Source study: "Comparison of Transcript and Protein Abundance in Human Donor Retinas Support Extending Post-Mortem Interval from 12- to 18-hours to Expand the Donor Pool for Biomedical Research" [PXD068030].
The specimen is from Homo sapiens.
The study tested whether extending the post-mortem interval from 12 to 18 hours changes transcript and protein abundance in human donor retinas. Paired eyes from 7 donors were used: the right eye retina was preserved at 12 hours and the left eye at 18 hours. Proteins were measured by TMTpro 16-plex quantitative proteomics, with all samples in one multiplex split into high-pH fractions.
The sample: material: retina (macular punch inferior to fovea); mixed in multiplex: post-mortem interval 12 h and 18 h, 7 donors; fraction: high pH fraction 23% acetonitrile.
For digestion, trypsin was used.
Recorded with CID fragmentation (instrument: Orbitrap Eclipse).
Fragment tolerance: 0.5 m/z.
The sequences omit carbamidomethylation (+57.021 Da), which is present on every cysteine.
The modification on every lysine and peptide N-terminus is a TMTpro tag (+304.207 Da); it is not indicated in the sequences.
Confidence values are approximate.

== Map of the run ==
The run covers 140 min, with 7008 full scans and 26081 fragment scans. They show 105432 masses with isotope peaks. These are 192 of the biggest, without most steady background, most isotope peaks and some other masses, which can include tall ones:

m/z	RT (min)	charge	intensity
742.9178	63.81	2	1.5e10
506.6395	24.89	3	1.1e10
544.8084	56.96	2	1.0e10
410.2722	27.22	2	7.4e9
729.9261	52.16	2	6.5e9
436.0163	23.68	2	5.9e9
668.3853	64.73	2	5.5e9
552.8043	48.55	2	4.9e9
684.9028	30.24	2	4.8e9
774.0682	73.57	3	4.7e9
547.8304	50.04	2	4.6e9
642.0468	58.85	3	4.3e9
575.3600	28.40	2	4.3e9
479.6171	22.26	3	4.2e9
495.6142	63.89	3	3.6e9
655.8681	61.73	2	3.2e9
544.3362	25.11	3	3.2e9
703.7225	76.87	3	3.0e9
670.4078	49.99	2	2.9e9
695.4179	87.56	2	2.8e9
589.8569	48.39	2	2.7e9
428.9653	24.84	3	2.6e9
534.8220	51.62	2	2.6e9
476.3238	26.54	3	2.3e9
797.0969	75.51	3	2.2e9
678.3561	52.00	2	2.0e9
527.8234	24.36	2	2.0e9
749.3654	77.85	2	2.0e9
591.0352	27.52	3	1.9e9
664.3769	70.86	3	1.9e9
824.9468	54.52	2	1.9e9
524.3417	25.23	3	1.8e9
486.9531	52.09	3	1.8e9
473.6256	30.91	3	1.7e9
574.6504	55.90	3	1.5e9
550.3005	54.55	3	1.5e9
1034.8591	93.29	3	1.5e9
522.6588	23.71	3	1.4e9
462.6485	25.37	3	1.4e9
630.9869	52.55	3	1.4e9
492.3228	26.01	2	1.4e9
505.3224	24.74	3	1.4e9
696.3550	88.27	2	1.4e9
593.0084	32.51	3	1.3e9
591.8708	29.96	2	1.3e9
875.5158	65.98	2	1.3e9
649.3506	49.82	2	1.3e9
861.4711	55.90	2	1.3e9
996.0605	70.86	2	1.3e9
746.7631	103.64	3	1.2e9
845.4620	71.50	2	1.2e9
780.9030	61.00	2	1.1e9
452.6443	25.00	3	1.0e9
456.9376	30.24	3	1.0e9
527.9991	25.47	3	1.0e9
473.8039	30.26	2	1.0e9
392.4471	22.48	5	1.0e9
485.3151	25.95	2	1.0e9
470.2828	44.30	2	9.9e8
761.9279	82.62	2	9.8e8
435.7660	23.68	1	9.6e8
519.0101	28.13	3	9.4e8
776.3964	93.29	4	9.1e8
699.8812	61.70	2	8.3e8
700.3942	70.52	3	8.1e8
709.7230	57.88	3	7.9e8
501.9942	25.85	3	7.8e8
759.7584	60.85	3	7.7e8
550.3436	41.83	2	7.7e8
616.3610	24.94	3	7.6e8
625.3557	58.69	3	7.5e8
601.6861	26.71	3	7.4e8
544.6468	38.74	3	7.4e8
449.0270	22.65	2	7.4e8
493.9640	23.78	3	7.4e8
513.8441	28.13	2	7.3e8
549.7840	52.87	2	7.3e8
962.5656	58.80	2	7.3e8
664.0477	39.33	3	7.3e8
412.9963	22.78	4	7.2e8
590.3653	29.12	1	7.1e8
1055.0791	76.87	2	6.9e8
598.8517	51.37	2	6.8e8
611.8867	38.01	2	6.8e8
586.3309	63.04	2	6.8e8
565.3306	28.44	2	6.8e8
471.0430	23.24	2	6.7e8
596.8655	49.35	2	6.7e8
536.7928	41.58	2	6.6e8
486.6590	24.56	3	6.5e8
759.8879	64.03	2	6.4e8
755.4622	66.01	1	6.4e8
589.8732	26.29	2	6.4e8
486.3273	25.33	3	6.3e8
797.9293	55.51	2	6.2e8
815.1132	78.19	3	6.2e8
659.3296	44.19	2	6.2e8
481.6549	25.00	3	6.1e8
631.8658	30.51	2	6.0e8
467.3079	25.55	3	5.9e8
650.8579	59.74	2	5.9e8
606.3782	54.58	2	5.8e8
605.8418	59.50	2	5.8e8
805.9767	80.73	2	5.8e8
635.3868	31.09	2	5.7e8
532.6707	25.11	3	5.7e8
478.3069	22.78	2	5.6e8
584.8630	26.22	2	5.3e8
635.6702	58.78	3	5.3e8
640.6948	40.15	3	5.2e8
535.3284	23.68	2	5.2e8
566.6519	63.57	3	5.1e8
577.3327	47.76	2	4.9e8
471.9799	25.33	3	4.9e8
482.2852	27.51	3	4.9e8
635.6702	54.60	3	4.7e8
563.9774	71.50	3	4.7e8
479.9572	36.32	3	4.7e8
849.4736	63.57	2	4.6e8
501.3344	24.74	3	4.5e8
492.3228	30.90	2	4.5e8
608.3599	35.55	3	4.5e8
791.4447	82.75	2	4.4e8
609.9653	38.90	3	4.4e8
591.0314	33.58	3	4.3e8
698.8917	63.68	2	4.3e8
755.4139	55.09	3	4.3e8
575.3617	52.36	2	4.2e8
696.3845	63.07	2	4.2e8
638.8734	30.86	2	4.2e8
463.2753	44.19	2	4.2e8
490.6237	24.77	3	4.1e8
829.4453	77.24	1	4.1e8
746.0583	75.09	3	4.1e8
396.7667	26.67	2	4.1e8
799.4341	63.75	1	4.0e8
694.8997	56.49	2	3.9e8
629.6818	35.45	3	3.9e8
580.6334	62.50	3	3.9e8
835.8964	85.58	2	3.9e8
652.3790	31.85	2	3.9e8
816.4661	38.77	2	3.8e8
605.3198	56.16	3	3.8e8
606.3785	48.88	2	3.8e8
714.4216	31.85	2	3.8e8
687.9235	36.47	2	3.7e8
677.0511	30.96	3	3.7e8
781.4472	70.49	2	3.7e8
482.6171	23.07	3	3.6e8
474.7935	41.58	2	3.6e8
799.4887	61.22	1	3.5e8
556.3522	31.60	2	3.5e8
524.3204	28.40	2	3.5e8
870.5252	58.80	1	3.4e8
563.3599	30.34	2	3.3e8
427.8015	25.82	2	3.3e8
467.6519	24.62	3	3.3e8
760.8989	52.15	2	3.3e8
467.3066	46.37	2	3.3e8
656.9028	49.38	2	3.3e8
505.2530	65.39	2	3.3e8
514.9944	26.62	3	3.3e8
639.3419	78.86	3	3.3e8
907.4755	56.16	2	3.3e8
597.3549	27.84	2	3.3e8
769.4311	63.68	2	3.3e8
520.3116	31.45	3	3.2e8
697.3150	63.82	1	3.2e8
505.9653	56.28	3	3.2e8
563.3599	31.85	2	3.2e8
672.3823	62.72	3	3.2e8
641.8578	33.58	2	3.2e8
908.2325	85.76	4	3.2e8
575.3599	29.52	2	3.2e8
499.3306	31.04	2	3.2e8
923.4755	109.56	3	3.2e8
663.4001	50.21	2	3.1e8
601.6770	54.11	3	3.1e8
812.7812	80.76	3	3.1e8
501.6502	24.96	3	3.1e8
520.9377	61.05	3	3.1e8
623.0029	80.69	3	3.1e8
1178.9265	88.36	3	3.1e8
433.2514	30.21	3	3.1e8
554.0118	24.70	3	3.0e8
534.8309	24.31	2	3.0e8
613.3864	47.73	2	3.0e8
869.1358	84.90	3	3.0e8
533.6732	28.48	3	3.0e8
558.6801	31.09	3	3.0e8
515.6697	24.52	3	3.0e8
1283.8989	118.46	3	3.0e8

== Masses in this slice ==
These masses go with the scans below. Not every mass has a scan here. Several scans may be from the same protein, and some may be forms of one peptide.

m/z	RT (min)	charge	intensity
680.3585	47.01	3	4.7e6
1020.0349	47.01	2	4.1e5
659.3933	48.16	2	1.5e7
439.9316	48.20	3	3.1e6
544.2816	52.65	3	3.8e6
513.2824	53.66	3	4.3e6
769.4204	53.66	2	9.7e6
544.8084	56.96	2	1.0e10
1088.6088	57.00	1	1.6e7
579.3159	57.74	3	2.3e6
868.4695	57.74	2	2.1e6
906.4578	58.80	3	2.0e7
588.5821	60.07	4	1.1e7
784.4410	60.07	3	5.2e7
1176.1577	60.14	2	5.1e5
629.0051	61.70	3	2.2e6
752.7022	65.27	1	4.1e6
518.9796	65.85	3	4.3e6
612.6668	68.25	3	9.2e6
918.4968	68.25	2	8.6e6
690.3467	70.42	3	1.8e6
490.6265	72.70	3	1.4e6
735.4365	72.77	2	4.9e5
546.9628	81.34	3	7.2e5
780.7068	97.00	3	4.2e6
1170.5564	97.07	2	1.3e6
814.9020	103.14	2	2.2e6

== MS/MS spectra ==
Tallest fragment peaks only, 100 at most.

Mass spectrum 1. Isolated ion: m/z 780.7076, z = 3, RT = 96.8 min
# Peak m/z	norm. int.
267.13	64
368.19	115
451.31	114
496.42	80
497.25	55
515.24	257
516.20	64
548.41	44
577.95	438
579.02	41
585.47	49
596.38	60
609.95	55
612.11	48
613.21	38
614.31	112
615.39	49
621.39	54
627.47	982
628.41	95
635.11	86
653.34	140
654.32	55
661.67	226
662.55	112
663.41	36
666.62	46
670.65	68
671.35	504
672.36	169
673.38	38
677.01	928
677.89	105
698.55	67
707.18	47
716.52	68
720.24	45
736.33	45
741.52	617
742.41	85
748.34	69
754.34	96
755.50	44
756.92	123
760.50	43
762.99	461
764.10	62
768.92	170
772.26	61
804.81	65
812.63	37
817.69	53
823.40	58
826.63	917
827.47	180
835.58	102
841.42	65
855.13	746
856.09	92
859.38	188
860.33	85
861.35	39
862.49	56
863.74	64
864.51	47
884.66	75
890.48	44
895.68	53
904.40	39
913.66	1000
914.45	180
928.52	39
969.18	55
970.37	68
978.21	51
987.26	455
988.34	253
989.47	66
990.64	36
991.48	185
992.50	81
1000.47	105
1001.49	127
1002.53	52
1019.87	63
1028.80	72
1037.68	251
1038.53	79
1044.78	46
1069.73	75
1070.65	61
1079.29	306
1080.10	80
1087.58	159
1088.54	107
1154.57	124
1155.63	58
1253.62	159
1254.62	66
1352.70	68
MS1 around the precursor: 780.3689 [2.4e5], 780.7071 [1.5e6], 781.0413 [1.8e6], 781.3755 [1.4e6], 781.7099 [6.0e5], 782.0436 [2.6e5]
Rank 1: WGDAGAEYVVESTGVFTTM(+15.99) 99%
Source protein: Glyceraldehyde-3-phosphate dehydrogenase (GAPDH, P04406)
Assigned peaks: y2 at 267.13, y3 at 368.19, y4 at 515.24, y5 at 614.31, y6 at 671.35, y8 at 859.38, y10 at 1087.58, b2 at 548.41, b6 at 862.49, b7 at 991.48, b8 at 1154.57, b8(2+) at 577.95, b9 at 1253.62, b9(2+) at 627.47, b10 at 1352.70, b10(2+) at 677.01, b11(2+) at 741.52, b13(2+) at 835.58, b15(2+) at 913.66, b16(2+) at 987.26, b17(2+) at 1037.68, y5-H2O at 596.38, y6-H2O at 653.34, y7-H2O at 754.34, y8-H2O at 841.42, b13-H2O(2+) at 826.63, b14-H2O(2+) at 855.13, b18-H2O(2+) at 1079.29, y4 isotope at 516.20, y5 isotope at 615.39, y6-H2O isotope at 654.32, y6 isotope at 672.36, y7-H2O isotope at 755.50, y8 isotope at 860.33, b7 isotope at 992.50, y10 isotope at 1088.54, b8 isotope at 1155.63, b9 isotope at 1254.62

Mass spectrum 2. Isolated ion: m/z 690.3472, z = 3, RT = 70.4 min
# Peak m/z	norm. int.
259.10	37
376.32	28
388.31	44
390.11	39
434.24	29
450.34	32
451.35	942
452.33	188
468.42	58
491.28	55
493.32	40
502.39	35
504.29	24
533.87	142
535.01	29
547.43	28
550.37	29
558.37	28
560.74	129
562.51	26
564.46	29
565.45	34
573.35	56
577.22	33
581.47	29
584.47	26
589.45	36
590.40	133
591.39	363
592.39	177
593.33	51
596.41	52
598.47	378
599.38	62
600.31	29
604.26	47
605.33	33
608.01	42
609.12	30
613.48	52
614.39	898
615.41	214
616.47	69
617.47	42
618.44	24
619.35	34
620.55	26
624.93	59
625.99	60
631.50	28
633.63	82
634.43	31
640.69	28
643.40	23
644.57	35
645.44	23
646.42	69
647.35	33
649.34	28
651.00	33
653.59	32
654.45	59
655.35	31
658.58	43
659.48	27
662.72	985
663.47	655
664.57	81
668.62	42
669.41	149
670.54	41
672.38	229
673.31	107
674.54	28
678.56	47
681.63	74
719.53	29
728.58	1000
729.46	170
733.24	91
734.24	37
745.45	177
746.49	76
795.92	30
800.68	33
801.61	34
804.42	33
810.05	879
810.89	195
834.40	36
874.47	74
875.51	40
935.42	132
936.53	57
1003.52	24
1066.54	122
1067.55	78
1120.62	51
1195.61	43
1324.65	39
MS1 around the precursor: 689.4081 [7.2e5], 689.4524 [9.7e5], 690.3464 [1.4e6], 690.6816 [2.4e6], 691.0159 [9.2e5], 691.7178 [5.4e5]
Rank 1: SVTPDMMEEMYK 99%
Source protein: Large ribosomal subunit protein uL18 (RPL5, P46777)
Assigned peaks: y1 at 451.35, y2 at 614.39, y3 at 745.45, y4 at 874.47, y5 at 1003.52, y7(2+) at 633.63, b2 at 491.28, b5 at 804.42, b6 at 935.42, b7 at 1066.54, b7(2+) at 533.87, b8 at 1195.61, b8(2+) at 598.47, b9 at 1324.65, b9(2+) at 662.72, b10(2+) at 728.58, b11(2+) at 810.05, y2-H2O at 596.41, b4-NH3 at 672.38, a3 at 564.46, y1 isotope at 452.33, y2 isotope at 615.41, b4-NH3 isotope at 673.31, y3 isotope at 746.49, y4 isotope at 875.51, b6 isotope at 936.53, b7 isotope at 1067.55

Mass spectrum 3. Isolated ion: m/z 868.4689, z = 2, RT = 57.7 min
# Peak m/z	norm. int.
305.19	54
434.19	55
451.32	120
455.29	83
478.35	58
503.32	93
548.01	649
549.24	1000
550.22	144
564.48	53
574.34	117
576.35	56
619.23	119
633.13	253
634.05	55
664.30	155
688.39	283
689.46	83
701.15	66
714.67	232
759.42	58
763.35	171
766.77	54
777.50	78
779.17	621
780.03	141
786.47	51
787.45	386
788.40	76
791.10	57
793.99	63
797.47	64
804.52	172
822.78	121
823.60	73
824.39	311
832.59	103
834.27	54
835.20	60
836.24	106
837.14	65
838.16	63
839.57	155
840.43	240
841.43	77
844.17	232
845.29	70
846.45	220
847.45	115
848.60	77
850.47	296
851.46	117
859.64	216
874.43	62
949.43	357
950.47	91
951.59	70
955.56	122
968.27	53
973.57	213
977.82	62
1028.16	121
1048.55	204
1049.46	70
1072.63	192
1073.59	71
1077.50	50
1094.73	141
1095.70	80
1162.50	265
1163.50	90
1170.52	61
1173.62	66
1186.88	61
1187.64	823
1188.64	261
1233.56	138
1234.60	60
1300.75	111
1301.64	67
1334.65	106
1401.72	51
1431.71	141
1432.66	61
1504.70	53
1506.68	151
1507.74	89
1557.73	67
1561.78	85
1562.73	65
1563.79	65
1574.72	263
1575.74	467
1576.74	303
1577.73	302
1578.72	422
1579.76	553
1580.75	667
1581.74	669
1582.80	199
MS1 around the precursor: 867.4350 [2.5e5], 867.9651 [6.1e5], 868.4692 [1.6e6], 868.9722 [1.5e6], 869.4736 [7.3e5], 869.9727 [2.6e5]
Rank 1: PTANVSVVDLTCR 99%
Source protein: Glyceraldehyde-3-phosphate dehydrogenase (GAPDH, P04406)
Assigned peaks: y4 at 549.24, y5 at 664.30, y6 at 763.35, y8 at 949.43, y9 at 1048.55, y10 at 1162.50, y11 at 1233.56, y12 at 1334.65, b2 at 503.32, b3 at 574.34, b4 at 688.39, b5 at 787.45, b6 at 874.43, b7 at 973.57, b8 at 1072.63, b9 at 1187.64, b10 at 1300.75, b11 at 1401.72, b12 at 1561.78, b7-H2O at 955.56, b9-NH3 at 1170.52, a5 at 759.42, a6 at 846.45, p-H2O(2+) at 859.64, y4 isotope at 550.22, b4 isotope at 689.46, b5 isotope at 788.40, y8 isotope at 950.47, y9 isotope at 1049.46, b8 isotope at 1073.59, y10 isotope at 1163.50, b9 isotope at 1188.64, y11 isotope at 1234.60, b10 isotope at 1301.64, b12 isotope at 1562.73

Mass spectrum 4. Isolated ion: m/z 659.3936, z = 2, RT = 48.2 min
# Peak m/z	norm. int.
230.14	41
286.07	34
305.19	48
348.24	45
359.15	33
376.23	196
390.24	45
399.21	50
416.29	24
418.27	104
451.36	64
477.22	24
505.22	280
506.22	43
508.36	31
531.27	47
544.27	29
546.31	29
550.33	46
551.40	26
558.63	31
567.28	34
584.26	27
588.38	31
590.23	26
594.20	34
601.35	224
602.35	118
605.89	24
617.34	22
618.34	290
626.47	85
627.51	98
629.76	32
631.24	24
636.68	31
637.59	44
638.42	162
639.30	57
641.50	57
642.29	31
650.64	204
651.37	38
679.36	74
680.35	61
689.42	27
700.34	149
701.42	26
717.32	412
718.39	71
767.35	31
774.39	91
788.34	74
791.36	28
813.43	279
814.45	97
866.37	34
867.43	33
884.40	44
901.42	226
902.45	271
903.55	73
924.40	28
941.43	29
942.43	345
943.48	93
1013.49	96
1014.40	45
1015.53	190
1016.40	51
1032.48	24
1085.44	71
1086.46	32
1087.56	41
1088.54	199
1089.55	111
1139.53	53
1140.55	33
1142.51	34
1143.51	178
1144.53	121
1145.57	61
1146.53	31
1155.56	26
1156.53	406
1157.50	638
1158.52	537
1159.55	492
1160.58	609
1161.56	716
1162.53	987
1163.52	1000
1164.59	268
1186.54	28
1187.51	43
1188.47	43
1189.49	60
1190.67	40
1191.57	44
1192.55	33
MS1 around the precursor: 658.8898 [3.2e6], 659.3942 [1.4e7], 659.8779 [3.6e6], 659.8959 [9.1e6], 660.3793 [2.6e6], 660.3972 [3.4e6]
Rank 1: AELVGQLQR 99%
Source protein: Phospholysine phosphohistidine inorganic pyrophosphate phosphatase (LHPP, Q9H008)
Assigned peaks: y3 at 416.29, y4 at 544.27, y5 at 601.35, y6 at 700.34, y7 at 813.43, y8 at 942.43, b1 at 376.23, b2 at 505.22, b3 at 618.34, b4 at 717.32, b5 at 774.39, b6 at 902.45, b7 at 1015.53, b8 at 1143.51, y2-NH3 at 286.07, y3-NH3 at 399.21, y5-NH3 at 584.26, y8-H2O at 924.40, b6-H2O at 884.40, a1 at 348.24, a2 at 477.22, a3 at 590.23, a4 at 689.42, p-H2O(2+) at 650.64, b2 isotope at 506.22, y5 isotope at 602.35, y6 isotope at 701.42, b4 isotope at 718.39, y7 isotope at 814.45, b6 isotope at 903.55, y8 isotope at 943.48, b7 isotope at 1016.40, b8 isotope at 1144.53

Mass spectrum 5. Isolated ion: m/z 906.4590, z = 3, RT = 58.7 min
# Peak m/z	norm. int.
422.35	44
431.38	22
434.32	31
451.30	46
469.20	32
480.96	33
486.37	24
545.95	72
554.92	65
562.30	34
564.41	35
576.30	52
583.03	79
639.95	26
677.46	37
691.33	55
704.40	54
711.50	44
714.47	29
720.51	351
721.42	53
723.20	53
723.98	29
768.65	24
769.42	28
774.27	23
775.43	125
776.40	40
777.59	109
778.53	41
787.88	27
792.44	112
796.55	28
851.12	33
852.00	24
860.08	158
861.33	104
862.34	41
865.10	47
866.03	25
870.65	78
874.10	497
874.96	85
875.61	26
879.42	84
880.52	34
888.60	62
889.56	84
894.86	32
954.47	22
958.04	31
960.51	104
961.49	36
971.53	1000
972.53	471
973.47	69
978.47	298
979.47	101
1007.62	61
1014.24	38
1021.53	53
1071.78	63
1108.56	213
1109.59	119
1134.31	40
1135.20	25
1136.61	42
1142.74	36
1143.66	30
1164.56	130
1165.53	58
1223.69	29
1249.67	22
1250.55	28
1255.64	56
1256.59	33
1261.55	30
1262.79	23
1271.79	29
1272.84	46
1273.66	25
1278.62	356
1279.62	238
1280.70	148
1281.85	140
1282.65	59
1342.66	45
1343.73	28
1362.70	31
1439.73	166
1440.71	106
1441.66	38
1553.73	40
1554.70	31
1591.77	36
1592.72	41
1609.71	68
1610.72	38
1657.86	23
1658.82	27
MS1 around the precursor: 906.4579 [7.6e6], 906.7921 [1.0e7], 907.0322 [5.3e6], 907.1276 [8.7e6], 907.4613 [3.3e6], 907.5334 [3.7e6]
Rank 1: EQETSVWNPSFHPVAQGSLGSR 99%
Source protein: Isoform 3 of Microtubule-associated protein 4 (MAP4, P27816-3)
Assigned peaks: y6 at 576.30, y7 at 704.40, y8 at 775.43, y10 at 971.53, y11 at 1108.56, y11(2+) at 554.92, y12 at 1255.64, y13 at 1342.66, y14 at 1439.73, y14(2+) at 720.51, y15 at 1553.73, y15(2+) at 777.59, y21(2+) at 1142.74, b1 at 434.32, b2 at 562.30, b3 at 691.33, b4 at 792.44, b5 at 879.42, b6 at 978.47, b7 at 1164.56, b8 at 1278.62, b11 at 1609.71, b12(2+) at 874.10, b15(2+) at 1007.62, b6-H2O at 960.51, b8-NH3 at 1261.55, b11-H2O at 1591.77, y8 isotope at 776.40, b5 isotope at 880.52, y10 isotope at 972.53, b6 isotope at 979.47, y11 isotope at 1109.59, b7 isotope at 1165.53, y12 isotope at 1256.59, b8 isotope at 1279.62, y13 isotope at 1343.73, y14 isotope at 1440.71, y15 isotope at 1554.70, b11 isotope at 1610.72

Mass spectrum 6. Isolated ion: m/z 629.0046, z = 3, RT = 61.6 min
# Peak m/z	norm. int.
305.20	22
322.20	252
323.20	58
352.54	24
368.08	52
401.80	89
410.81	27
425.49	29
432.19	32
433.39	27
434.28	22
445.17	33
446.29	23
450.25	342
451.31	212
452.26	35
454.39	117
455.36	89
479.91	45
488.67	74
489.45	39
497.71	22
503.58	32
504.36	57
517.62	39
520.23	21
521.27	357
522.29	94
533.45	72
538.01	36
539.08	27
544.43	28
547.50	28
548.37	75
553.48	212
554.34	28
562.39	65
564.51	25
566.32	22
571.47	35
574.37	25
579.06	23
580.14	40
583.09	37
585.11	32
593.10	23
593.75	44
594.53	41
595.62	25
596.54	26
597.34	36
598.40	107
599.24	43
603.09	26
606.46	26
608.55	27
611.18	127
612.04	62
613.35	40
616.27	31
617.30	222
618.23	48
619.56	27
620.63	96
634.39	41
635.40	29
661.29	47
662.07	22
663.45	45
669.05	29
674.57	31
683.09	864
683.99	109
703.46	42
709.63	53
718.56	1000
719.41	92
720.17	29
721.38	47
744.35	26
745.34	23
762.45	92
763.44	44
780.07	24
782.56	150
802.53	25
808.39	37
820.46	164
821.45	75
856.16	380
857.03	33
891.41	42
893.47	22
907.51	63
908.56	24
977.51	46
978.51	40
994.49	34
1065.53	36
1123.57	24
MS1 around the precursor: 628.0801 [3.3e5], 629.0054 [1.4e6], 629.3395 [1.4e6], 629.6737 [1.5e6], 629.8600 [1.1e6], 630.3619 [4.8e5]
Rank 1: ESISVSSEQLAQFR 99%
Source protein: Carbonic anhydrase 1 (CA1, P00915)
Assigned peaks: y2 at 322.20, y3 at 450.25, y6 at 762.45, y7 at 891.41, y9 at 1065.53, b4 at 721.38, b5 at 820.46, b6 at 907.51, b6(2+) at 454.39, b7 at 994.49, b8 at 1123.57, b11(2+) at 718.56, b12(2+) at 782.56, b13(2+) at 856.16, b8-H2O(2+) at 553.48, y4 or b2 at 521.27, y12(2+) or b10(2+) at 683.09, y6 isotope at 763.44, b5 isotope at 821.45, b6 isotope at 908.56

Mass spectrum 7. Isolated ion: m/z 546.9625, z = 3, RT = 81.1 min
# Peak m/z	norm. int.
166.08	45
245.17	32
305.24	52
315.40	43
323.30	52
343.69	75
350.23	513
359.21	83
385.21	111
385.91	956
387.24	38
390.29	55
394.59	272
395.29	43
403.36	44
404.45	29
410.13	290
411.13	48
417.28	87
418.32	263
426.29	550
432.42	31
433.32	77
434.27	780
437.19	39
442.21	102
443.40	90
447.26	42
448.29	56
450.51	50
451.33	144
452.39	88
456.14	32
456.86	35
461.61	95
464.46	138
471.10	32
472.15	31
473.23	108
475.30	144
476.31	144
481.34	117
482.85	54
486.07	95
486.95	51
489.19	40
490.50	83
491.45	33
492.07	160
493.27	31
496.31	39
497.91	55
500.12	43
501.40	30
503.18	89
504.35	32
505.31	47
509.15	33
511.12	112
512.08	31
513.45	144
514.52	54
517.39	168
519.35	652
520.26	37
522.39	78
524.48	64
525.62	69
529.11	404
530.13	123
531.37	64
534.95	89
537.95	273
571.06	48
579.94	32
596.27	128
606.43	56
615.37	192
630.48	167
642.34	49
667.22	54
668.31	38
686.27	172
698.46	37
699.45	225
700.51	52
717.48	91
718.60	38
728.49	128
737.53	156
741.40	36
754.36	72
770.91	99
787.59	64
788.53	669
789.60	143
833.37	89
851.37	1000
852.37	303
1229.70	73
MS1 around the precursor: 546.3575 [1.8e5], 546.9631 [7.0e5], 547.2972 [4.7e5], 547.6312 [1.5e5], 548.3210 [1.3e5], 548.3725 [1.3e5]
Rank 1: VIISAPSADAPM(+15.99)F 85%; or VIISAPSADAP(+15.99)MF 10%
Same sequence; the site is what is uncertain.
Source protein: Glyceraldehyde-3-phosphate dehydrogenase (GAPDH, P04406)
Assigned peaks (best match): y1 at 166.08, y3 at 410.13, y4 at 481.34, y5 at 596.27, y6 at 667.22, y7 at 754.36, y8 at 851.37, b2 at 517.39, b3 at 630.48, b4 at 717.48, b4(2+) at 359.21, b5 at 788.53, b8(2+) at 522.39, b9(2+) at 579.94, b10 at 1229.70, b10(2+) at 615.37, b12(2+) at 737.53, y8-H2O at 833.37, b4-H2O at 699.45, b6-H2O(2+) at 434.27, b8-H2O(2+) at 513.45, b12-H2O(2+) at 728.49, y3 isotope at 411.13, b4-H2O isotope at 700.51, b4 isotope at 718.60, b5 isotope at 789.60, y8 isotope at 852.37

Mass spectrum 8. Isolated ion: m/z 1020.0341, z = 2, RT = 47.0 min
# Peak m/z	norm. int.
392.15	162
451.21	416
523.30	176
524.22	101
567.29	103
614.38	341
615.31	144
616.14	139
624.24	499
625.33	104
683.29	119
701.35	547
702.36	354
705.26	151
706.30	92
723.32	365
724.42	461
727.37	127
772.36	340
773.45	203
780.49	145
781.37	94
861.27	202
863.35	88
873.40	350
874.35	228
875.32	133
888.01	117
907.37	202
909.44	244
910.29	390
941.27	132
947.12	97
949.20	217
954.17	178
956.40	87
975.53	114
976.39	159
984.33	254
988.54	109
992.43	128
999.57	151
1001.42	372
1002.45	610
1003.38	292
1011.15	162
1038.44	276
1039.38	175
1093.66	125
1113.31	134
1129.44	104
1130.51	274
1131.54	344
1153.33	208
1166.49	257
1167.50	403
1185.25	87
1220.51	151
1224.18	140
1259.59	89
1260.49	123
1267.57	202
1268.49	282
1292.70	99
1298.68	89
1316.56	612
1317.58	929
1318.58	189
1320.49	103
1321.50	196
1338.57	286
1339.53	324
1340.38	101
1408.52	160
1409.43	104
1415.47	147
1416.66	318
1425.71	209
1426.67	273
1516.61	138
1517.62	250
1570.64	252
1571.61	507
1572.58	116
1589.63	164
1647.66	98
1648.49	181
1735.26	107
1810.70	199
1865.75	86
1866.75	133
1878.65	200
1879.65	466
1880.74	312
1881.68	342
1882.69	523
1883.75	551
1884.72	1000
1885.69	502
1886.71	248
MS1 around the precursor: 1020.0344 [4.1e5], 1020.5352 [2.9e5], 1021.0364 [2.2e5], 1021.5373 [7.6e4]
Rank 1: SMTVGEEQTASYK 99%
Source protein: Isoform 3 of Microtubule-associated protein 4 (MAP4, P27816-3)
Assigned peaks: y1 at 451.21, y2 at 614.38, y3 at 701.35, y4 at 772.36, y5 at 873.40, y6 at 1001.42, y7 at 1130.51, y8 at 1259.59, y9 at 1316.56, y11 at 1516.61, y12 at 1647.66, b1 at 392.15, b2 at 523.30, b3 at 624.24, b4 at 723.32, b6 at 909.44, b7 at 1038.44, b8 at 1166.49, b9 at 1267.57, b10 at 1338.57, b11 at 1425.71, y3-H2O at 683.29, b4-H2O at 705.26, b10-H2O at 1320.49, b10-NH3 at 1321.50, b11-NH3 at 1408.52, b12-H2O at 1570.64, b12-NH3 at 1571.61, p-H2O(2+) at 1011.15, y2 isotope at 615.31, b3 isotope at 625.33, y4 isotope at 773.45, y5 isotope at 874.35, b7 isotope at 1039.38, b11-NH3 isotope at 1409.43, b12-NH3 isotope at 1572.58

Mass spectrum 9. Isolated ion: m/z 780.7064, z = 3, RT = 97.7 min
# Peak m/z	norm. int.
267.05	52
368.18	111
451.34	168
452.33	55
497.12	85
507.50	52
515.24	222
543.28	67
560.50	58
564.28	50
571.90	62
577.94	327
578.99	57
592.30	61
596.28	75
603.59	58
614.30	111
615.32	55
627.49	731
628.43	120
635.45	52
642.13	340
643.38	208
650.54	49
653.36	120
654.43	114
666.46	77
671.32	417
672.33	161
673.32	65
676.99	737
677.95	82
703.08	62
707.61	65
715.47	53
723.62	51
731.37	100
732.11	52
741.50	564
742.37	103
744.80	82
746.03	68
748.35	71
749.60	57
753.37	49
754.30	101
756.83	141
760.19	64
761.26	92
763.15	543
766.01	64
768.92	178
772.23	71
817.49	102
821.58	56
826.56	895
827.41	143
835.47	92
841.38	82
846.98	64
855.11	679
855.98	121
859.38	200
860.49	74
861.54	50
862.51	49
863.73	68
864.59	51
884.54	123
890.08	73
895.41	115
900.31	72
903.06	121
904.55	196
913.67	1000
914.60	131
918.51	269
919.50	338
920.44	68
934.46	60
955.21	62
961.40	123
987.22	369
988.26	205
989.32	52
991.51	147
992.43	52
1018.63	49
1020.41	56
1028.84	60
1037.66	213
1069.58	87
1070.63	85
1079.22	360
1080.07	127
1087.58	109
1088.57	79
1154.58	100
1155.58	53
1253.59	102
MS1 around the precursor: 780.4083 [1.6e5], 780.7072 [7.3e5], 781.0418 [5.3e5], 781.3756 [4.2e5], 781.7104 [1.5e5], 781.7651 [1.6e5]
The same precursor as scan 1. Recurring here: that scan's b17(2+), y2, y3, y4, y5, y6, y8 and y10.
Rank 1: WGDAGAEYVVESTGVFTTM(+15.99) 90%
Source protein: Glyceraldehyde-3-phosphate dehydrogenase (GAPDH, P04406)
Assigned peaks: y2 at 267.05, y3 at 368.18, y4 at 515.24, y5 at 614.30, y6 at 671.32, y8 at 859.38, y10 at 1087.58, b7 at 991.51, b8 at 1154.58, b8(2+) at 577.94, b9 at 1253.59, b9(2+) at 627.49, b10(2+) at 676.99, b11(2+) at 741.50, b13(2+) at 835.47, b15(2+) at 913.67, b16(2+) at 987.22, b17(2+) at 1037.66, y5-H2O at 596.28, y6-H2O at 653.36, y7-H2O at 754.30, y8-H2O at 841.38, b13-H2O(2+) at 826.56, b14-H2O(2+) at 855.11, b15-H2O(2+) at 904.55, b18-H2O(2+) at 1079.22, a3 at 635.45, y5 isotope at 615.32, y6 isotope at 672.33, y8 isotope at 860.49, b7 isotope at 992.43, y10 isotope at 1088.57, b8 isotope at 1155.58

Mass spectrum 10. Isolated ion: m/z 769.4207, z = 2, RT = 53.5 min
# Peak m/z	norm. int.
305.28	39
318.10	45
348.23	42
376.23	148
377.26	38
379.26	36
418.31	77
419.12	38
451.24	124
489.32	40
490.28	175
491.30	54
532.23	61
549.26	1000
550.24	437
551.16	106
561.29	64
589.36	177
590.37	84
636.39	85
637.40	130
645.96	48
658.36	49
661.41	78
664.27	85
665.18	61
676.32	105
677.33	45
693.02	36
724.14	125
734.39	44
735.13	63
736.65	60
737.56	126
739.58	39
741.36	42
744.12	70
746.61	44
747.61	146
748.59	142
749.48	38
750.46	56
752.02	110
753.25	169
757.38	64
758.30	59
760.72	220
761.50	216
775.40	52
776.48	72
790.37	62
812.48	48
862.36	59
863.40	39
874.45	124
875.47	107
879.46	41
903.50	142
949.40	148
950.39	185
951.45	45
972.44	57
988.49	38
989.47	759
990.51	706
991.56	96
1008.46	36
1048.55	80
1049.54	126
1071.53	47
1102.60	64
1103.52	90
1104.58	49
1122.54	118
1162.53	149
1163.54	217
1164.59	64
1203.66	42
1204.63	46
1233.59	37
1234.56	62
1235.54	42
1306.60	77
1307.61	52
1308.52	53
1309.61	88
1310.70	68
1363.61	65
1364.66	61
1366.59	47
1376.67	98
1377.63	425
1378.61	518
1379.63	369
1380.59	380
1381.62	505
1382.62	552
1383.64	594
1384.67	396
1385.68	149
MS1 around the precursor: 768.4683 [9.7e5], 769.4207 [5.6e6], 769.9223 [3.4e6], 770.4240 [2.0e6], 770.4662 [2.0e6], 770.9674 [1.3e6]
Compared with scan 3, the neutral mass is about 198.10 Da lighter. Shared peaks include scan 3's y4, y5, y8, y9 and y10. Moved by the same mass: scan 3's b3 to 376.23 (b1 here), b4 to 490.28 (b2 here), b5 to 589.36 (b3 here), b6 to 676.32 (b4 here), b7 to 775.40 (b5 here).
Rank 1: ANVSVVDLTCR 99%
Source protein: Glyceraldehyde-3-phosphate dehydrogenase (GAPDH, P04406)
Assigned peaks: y4 at 549.26, y5 at 664.27, y7 at 862.36, y8 at 949.40, y9 at 1048.55, y10 at 1162.53, b1 at 376.23, b2 at 490.28, b3 at 589.36, b4 at 676.32, b5 at 775.40, b6 at 874.45, b7 at 989.47, b8 at 1102.60, b9 at 1203.66, b10 at 1363.61, y2-NH3 at 318.10, y4-NH3 at 532.23, b4-H2O at 658.36, b5-H2O at 757.38, b7-NH3 at 972.44, a1 at 348.23, a3 at 561.29, p-H2O(2+) at 760.72, b1 isotope at 377.26, b2 isotope at 491.30, y4 isotope at 550.24, b3 isotope at 590.37, b4 isotope at 677.33, y7 isotope at 863.40, b10 isotope at 1364.66

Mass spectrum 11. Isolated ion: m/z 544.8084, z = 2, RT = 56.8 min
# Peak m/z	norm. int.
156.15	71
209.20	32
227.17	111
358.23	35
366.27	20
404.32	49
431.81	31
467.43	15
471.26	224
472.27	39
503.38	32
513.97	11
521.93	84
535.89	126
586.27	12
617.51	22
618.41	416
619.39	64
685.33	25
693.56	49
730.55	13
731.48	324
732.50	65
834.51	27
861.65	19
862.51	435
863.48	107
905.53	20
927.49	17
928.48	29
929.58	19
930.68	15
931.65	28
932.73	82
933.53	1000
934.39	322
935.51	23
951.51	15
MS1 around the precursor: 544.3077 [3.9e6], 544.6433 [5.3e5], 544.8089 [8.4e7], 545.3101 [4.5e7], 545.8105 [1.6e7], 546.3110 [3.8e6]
Rank 1: VVDLMAH 99%
Source protein: Glyceraldehyde-3-phosphate dehydrogenase (GAPDH, P04406)
Assigned peaks: y1 at 156.15, y2 at 227.17, y3 at 358.23, y4 at 471.26, y6 at 685.33, b1 at 404.32, b2 at 503.38, b3 at 618.41, b4 at 731.48, b5 at 862.51, b6 at 933.53, y2-H2O at 209.20, a5 at 834.51, p-H2O(2+) at 535.89, y4 isotope at 472.27, b3 isotope at 619.39, b4 isotope at 732.50, b5 isotope at 863.48, b6 isotope at 934.39

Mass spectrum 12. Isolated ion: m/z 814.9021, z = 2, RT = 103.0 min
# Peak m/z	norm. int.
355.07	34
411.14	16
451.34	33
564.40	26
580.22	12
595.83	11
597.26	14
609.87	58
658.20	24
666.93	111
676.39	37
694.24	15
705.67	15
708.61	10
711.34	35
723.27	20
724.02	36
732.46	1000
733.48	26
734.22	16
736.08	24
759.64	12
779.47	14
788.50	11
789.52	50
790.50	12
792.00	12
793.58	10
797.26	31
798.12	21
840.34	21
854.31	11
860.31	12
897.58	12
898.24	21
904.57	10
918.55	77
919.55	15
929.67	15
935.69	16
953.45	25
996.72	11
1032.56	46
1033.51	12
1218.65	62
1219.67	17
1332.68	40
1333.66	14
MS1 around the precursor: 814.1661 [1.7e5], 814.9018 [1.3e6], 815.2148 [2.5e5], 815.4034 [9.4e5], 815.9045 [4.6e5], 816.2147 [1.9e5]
Rank 1: EEILENWNMF 99%
Source protein: Reticulocalbin-1 (RCN1, Q15293)
Assigned peaks: y3 at 411.14, y4 at 597.26, y5 at 711.34, y6 at 840.34, y7 at 953.45, b3 at 676.39, b4 at 789.52, b5 at 918.55, b6 at 1032.56, b7 at 1218.65, b8 at 1332.68, b8(2+) at 666.93, b4 isotope at 790.50, b5 isotope at 919.55, b6 isotope at 1033.51, b7 isotope at 1219.67, b8 isotope at 1333.66

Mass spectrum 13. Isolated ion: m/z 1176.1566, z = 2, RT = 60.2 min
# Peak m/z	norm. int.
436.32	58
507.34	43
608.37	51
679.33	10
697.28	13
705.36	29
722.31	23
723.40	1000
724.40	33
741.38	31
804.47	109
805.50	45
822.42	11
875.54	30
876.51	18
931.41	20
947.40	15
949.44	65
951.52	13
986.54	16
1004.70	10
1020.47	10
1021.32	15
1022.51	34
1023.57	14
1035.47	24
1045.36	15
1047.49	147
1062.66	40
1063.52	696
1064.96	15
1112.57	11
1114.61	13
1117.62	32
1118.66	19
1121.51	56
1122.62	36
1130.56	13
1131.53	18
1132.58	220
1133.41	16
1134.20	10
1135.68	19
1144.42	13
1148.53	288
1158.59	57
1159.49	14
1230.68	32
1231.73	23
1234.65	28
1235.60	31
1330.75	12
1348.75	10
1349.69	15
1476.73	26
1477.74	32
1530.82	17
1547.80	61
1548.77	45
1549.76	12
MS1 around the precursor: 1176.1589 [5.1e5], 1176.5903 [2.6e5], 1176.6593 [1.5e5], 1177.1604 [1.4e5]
Rank 1: LSSTEEAVLNQAPQQK 90%
Source protein: Isoform 3 of Microtubule-associated protein 4 (MAP4, P27816-3)
Assigned peaks: y5 at 875.54, y7 at 1117.62, y8 at 1230.68, b7 at 1022.51, b8 at 1121.51, b9 at 1234.65, b10 at 1348.75, b11 at 1476.73, b12 at 1547.80, y4 or b5-H2O at 804.47, y5 isotope at 876.51, b7 isotope at 1023.57, y7 isotope at 1118.66, b8 isotope at 1122.62, y8 isotope at 1231.73, b12 isotope at 1548.77

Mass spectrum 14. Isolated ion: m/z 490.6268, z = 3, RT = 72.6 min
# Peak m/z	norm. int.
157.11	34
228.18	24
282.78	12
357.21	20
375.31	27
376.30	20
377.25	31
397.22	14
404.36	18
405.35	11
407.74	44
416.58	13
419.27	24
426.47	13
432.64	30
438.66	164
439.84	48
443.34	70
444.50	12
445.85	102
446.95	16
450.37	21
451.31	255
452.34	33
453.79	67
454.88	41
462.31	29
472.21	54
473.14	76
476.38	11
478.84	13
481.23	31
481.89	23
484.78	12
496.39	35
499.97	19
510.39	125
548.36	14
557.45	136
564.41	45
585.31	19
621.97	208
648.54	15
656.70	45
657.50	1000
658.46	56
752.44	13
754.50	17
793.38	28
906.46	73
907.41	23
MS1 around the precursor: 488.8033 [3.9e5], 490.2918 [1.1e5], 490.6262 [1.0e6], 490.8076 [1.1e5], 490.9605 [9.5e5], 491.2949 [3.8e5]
Rank 1: CNVDLLK 90%
Source protein: CCR4-NOT transcription complex subunit 7 (CNOT7, Q9UIV1) (or a close relative)
Assigned peaks: y1 at 451.31, y2 at 564.41, b4 at 793.38, b5 at 906.46, b5(2+) at 453.79, b6(2+) at 510.39, y1 isotope at 452.34, b5 isotope at 907.41

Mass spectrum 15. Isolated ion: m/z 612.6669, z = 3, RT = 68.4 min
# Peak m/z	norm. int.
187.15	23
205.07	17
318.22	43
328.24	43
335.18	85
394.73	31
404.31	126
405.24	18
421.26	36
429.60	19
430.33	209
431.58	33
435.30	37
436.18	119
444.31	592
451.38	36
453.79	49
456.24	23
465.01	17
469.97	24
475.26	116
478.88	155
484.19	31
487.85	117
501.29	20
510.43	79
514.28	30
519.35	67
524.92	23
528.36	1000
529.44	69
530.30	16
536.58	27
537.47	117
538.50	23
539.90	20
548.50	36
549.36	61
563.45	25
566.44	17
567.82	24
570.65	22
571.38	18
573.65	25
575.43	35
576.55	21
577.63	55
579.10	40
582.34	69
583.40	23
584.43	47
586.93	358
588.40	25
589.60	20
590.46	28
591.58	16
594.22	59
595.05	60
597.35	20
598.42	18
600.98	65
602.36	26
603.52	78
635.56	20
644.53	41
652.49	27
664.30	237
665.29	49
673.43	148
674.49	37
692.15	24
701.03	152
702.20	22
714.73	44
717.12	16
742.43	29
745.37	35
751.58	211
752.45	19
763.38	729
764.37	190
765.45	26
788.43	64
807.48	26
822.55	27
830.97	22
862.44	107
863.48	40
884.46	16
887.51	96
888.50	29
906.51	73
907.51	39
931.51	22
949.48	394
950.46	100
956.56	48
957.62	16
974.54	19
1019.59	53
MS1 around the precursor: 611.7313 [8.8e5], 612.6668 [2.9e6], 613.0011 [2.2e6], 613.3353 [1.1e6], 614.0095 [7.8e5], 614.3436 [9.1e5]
Compared with scan 3, the neutral mass is about 100.06 Da heavier. Recurring here: that scan's y4, y5, y6 and y8. Shifted by that mass: that scan's b4 to 788.43 (b5 here), b5 to 887.51 (b6 here), b6 to 974.54 (b7 here).
Rank 1: VPTAN(+0.98)VSVVDLTCR 98%
Source protein: Glyceraldehyde-3-phosphate dehydrogenase (GAPDH, P04406)
Assigned peaks: y2 at 335.18, y3 at 436.18, y4 at 549.36, y5 at 664.30, y6 at 763.38, y7 at 862.44, y8 at 949.48, y8(2+) at 475.26, y9(2+) at 524.92, y10(2+) at 582.34, b1 at 404.31, b2 at 501.29, b3 at 602.36, b4 at 673.43, b5 at 788.43, b6 at 887.51, b6(2+) at 444.31, b7 at 974.54, b7(2+) at 487.85, b8(2+) at 537.47, b9(2+) at 586.93, b11(2+) at 701.03, b12(2+) at 751.58, y6-H2O at 745.37, b7-H2O at 956.56, b7-H2O(2+) at 478.88, b8-H2O(2+) at 528.36, b1 isotope at 405.24, y5 isotope at 665.29, b4 isotope at 674.49, y6 isotope at 764.37, y7 isotope at 863.48, b6 isotope at 888.50, y8 isotope at 950.46, b7-H2O isotope at 957.62

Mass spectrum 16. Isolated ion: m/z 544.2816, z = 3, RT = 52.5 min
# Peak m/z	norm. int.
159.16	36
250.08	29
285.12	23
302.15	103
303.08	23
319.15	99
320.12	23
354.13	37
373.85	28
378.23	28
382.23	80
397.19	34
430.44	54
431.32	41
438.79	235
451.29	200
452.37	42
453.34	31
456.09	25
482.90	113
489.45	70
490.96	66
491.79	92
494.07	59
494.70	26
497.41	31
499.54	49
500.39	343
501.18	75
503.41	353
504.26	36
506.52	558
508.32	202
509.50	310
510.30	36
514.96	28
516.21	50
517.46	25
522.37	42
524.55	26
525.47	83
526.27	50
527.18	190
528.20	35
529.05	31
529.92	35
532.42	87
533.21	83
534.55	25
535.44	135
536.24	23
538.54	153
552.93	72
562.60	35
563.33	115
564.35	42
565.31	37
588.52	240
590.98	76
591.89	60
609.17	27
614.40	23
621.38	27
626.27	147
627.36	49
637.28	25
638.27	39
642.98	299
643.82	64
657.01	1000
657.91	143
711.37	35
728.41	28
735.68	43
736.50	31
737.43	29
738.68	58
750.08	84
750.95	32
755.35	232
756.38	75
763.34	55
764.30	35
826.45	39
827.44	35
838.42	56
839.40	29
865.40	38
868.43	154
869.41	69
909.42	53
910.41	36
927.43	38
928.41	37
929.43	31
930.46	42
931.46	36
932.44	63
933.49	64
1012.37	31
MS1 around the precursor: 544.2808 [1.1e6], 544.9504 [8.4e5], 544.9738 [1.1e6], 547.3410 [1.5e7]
Rank 1: YSAELHVAHWN 99%
Source protein: Carbonic anhydrase 1 (CA1, P00915)
Assigned peaks: y2 at 319.15, y3 at 456.09, y4 at 527.18, y6 at 763.34, y7(2+) at 438.79, b4 at 755.35, b5 at 868.43, b8(2+) at 588.52, b9(2+) at 657.01, b10(2+) at 750.08, b10(3+) at 500.39, y2-NH3 at 302.15, y8(2+) or b6(2+) at 503.41, y5 or b3 at 626.27, y4 isotope at 528.20, b4 isotope at 756.38, y6 isotope at 764.30, b5 isotope at 869.41

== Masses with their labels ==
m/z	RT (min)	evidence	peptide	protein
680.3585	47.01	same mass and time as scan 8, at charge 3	SMTVGEEQTASYK	MAP4
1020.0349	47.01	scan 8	SMTVGEEQTASYK	MAP4
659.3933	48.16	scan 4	AELVGQLQR	LHPP
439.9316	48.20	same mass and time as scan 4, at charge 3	AELVGQLQR	LHPP
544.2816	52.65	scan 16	YSAELHVAHWN	CA1
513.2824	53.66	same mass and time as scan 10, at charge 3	ANVSVVDLTCR	GAPDH
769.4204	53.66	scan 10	ANVSVVDLTCR	GAPDH
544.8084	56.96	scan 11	VVDLMAH	GAPDH
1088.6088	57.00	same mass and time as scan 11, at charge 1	VVDLMAH	GAPDH
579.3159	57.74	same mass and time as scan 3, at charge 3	PTANVSVVDLTCR	GAPDH
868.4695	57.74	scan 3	PTANVSVVDLTCR	GAPDH
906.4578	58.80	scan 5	EQETSVWNPSFHPVAQGSLGSR	MAP4
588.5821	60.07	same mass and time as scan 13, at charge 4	LSSTEEAVLNQAPQQK	MAP4
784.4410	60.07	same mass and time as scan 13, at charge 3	LSSTEEAVLNQAPQQK	MAP4
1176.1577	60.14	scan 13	LSSTEEAVLNQAPQQK	MAP4
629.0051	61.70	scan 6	ESISVSSEQLAQFR	CA1
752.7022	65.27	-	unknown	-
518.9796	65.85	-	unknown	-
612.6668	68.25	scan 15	VPTAN(+0.98)VSVVDLTCR	GAPDH
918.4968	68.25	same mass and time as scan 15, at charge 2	VPTAN(+0.98)VSVVDLTCR	GAPDH
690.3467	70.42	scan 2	SVTPDMMEEMYK	RPL5
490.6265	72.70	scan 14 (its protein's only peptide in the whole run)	CNVDLLK	CNOT7 (or a close relative) (rests on one peptide)
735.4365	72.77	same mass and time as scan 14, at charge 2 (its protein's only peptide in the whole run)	CNVDLLK	CNOT7 (or a close relative) (rests on one peptide)
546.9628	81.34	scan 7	VIISAPSADAPM(+15.99)F (site uncertain)	GAPDH
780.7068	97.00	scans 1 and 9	WGDAGAEYVVESTGVFTTM(+15.99)	GAPDH
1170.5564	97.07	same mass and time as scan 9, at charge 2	WGDAGAEYVVESTGVFTTM(+15.99)	GAPDH
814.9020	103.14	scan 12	EEILENWNMF	RCN1

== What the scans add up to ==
- Scans 1, 3, 7, 9, 10, 11 and 15: 6 peptides of Glyceraldehyde-3-phosphate dehydrogenase (GAPDH, P04406). These scans cover residues 87-105, 119-131, 235-248 and 324-330 of its 335 residues.
- Scans 5, 8 and 13: 3 peptides of Isoform 3 of Microtubule-associated protein 4 (MAP4, P27816-3). These scans cover residues 178-199, 279-294 and 356-368 of its 539 residues.
- Scans 6 and 16: 2 peptides of Carbonic anhydrase 1 (CA1, P00915). These scans cover residues 115-125 and 215-228 of its 261 residues.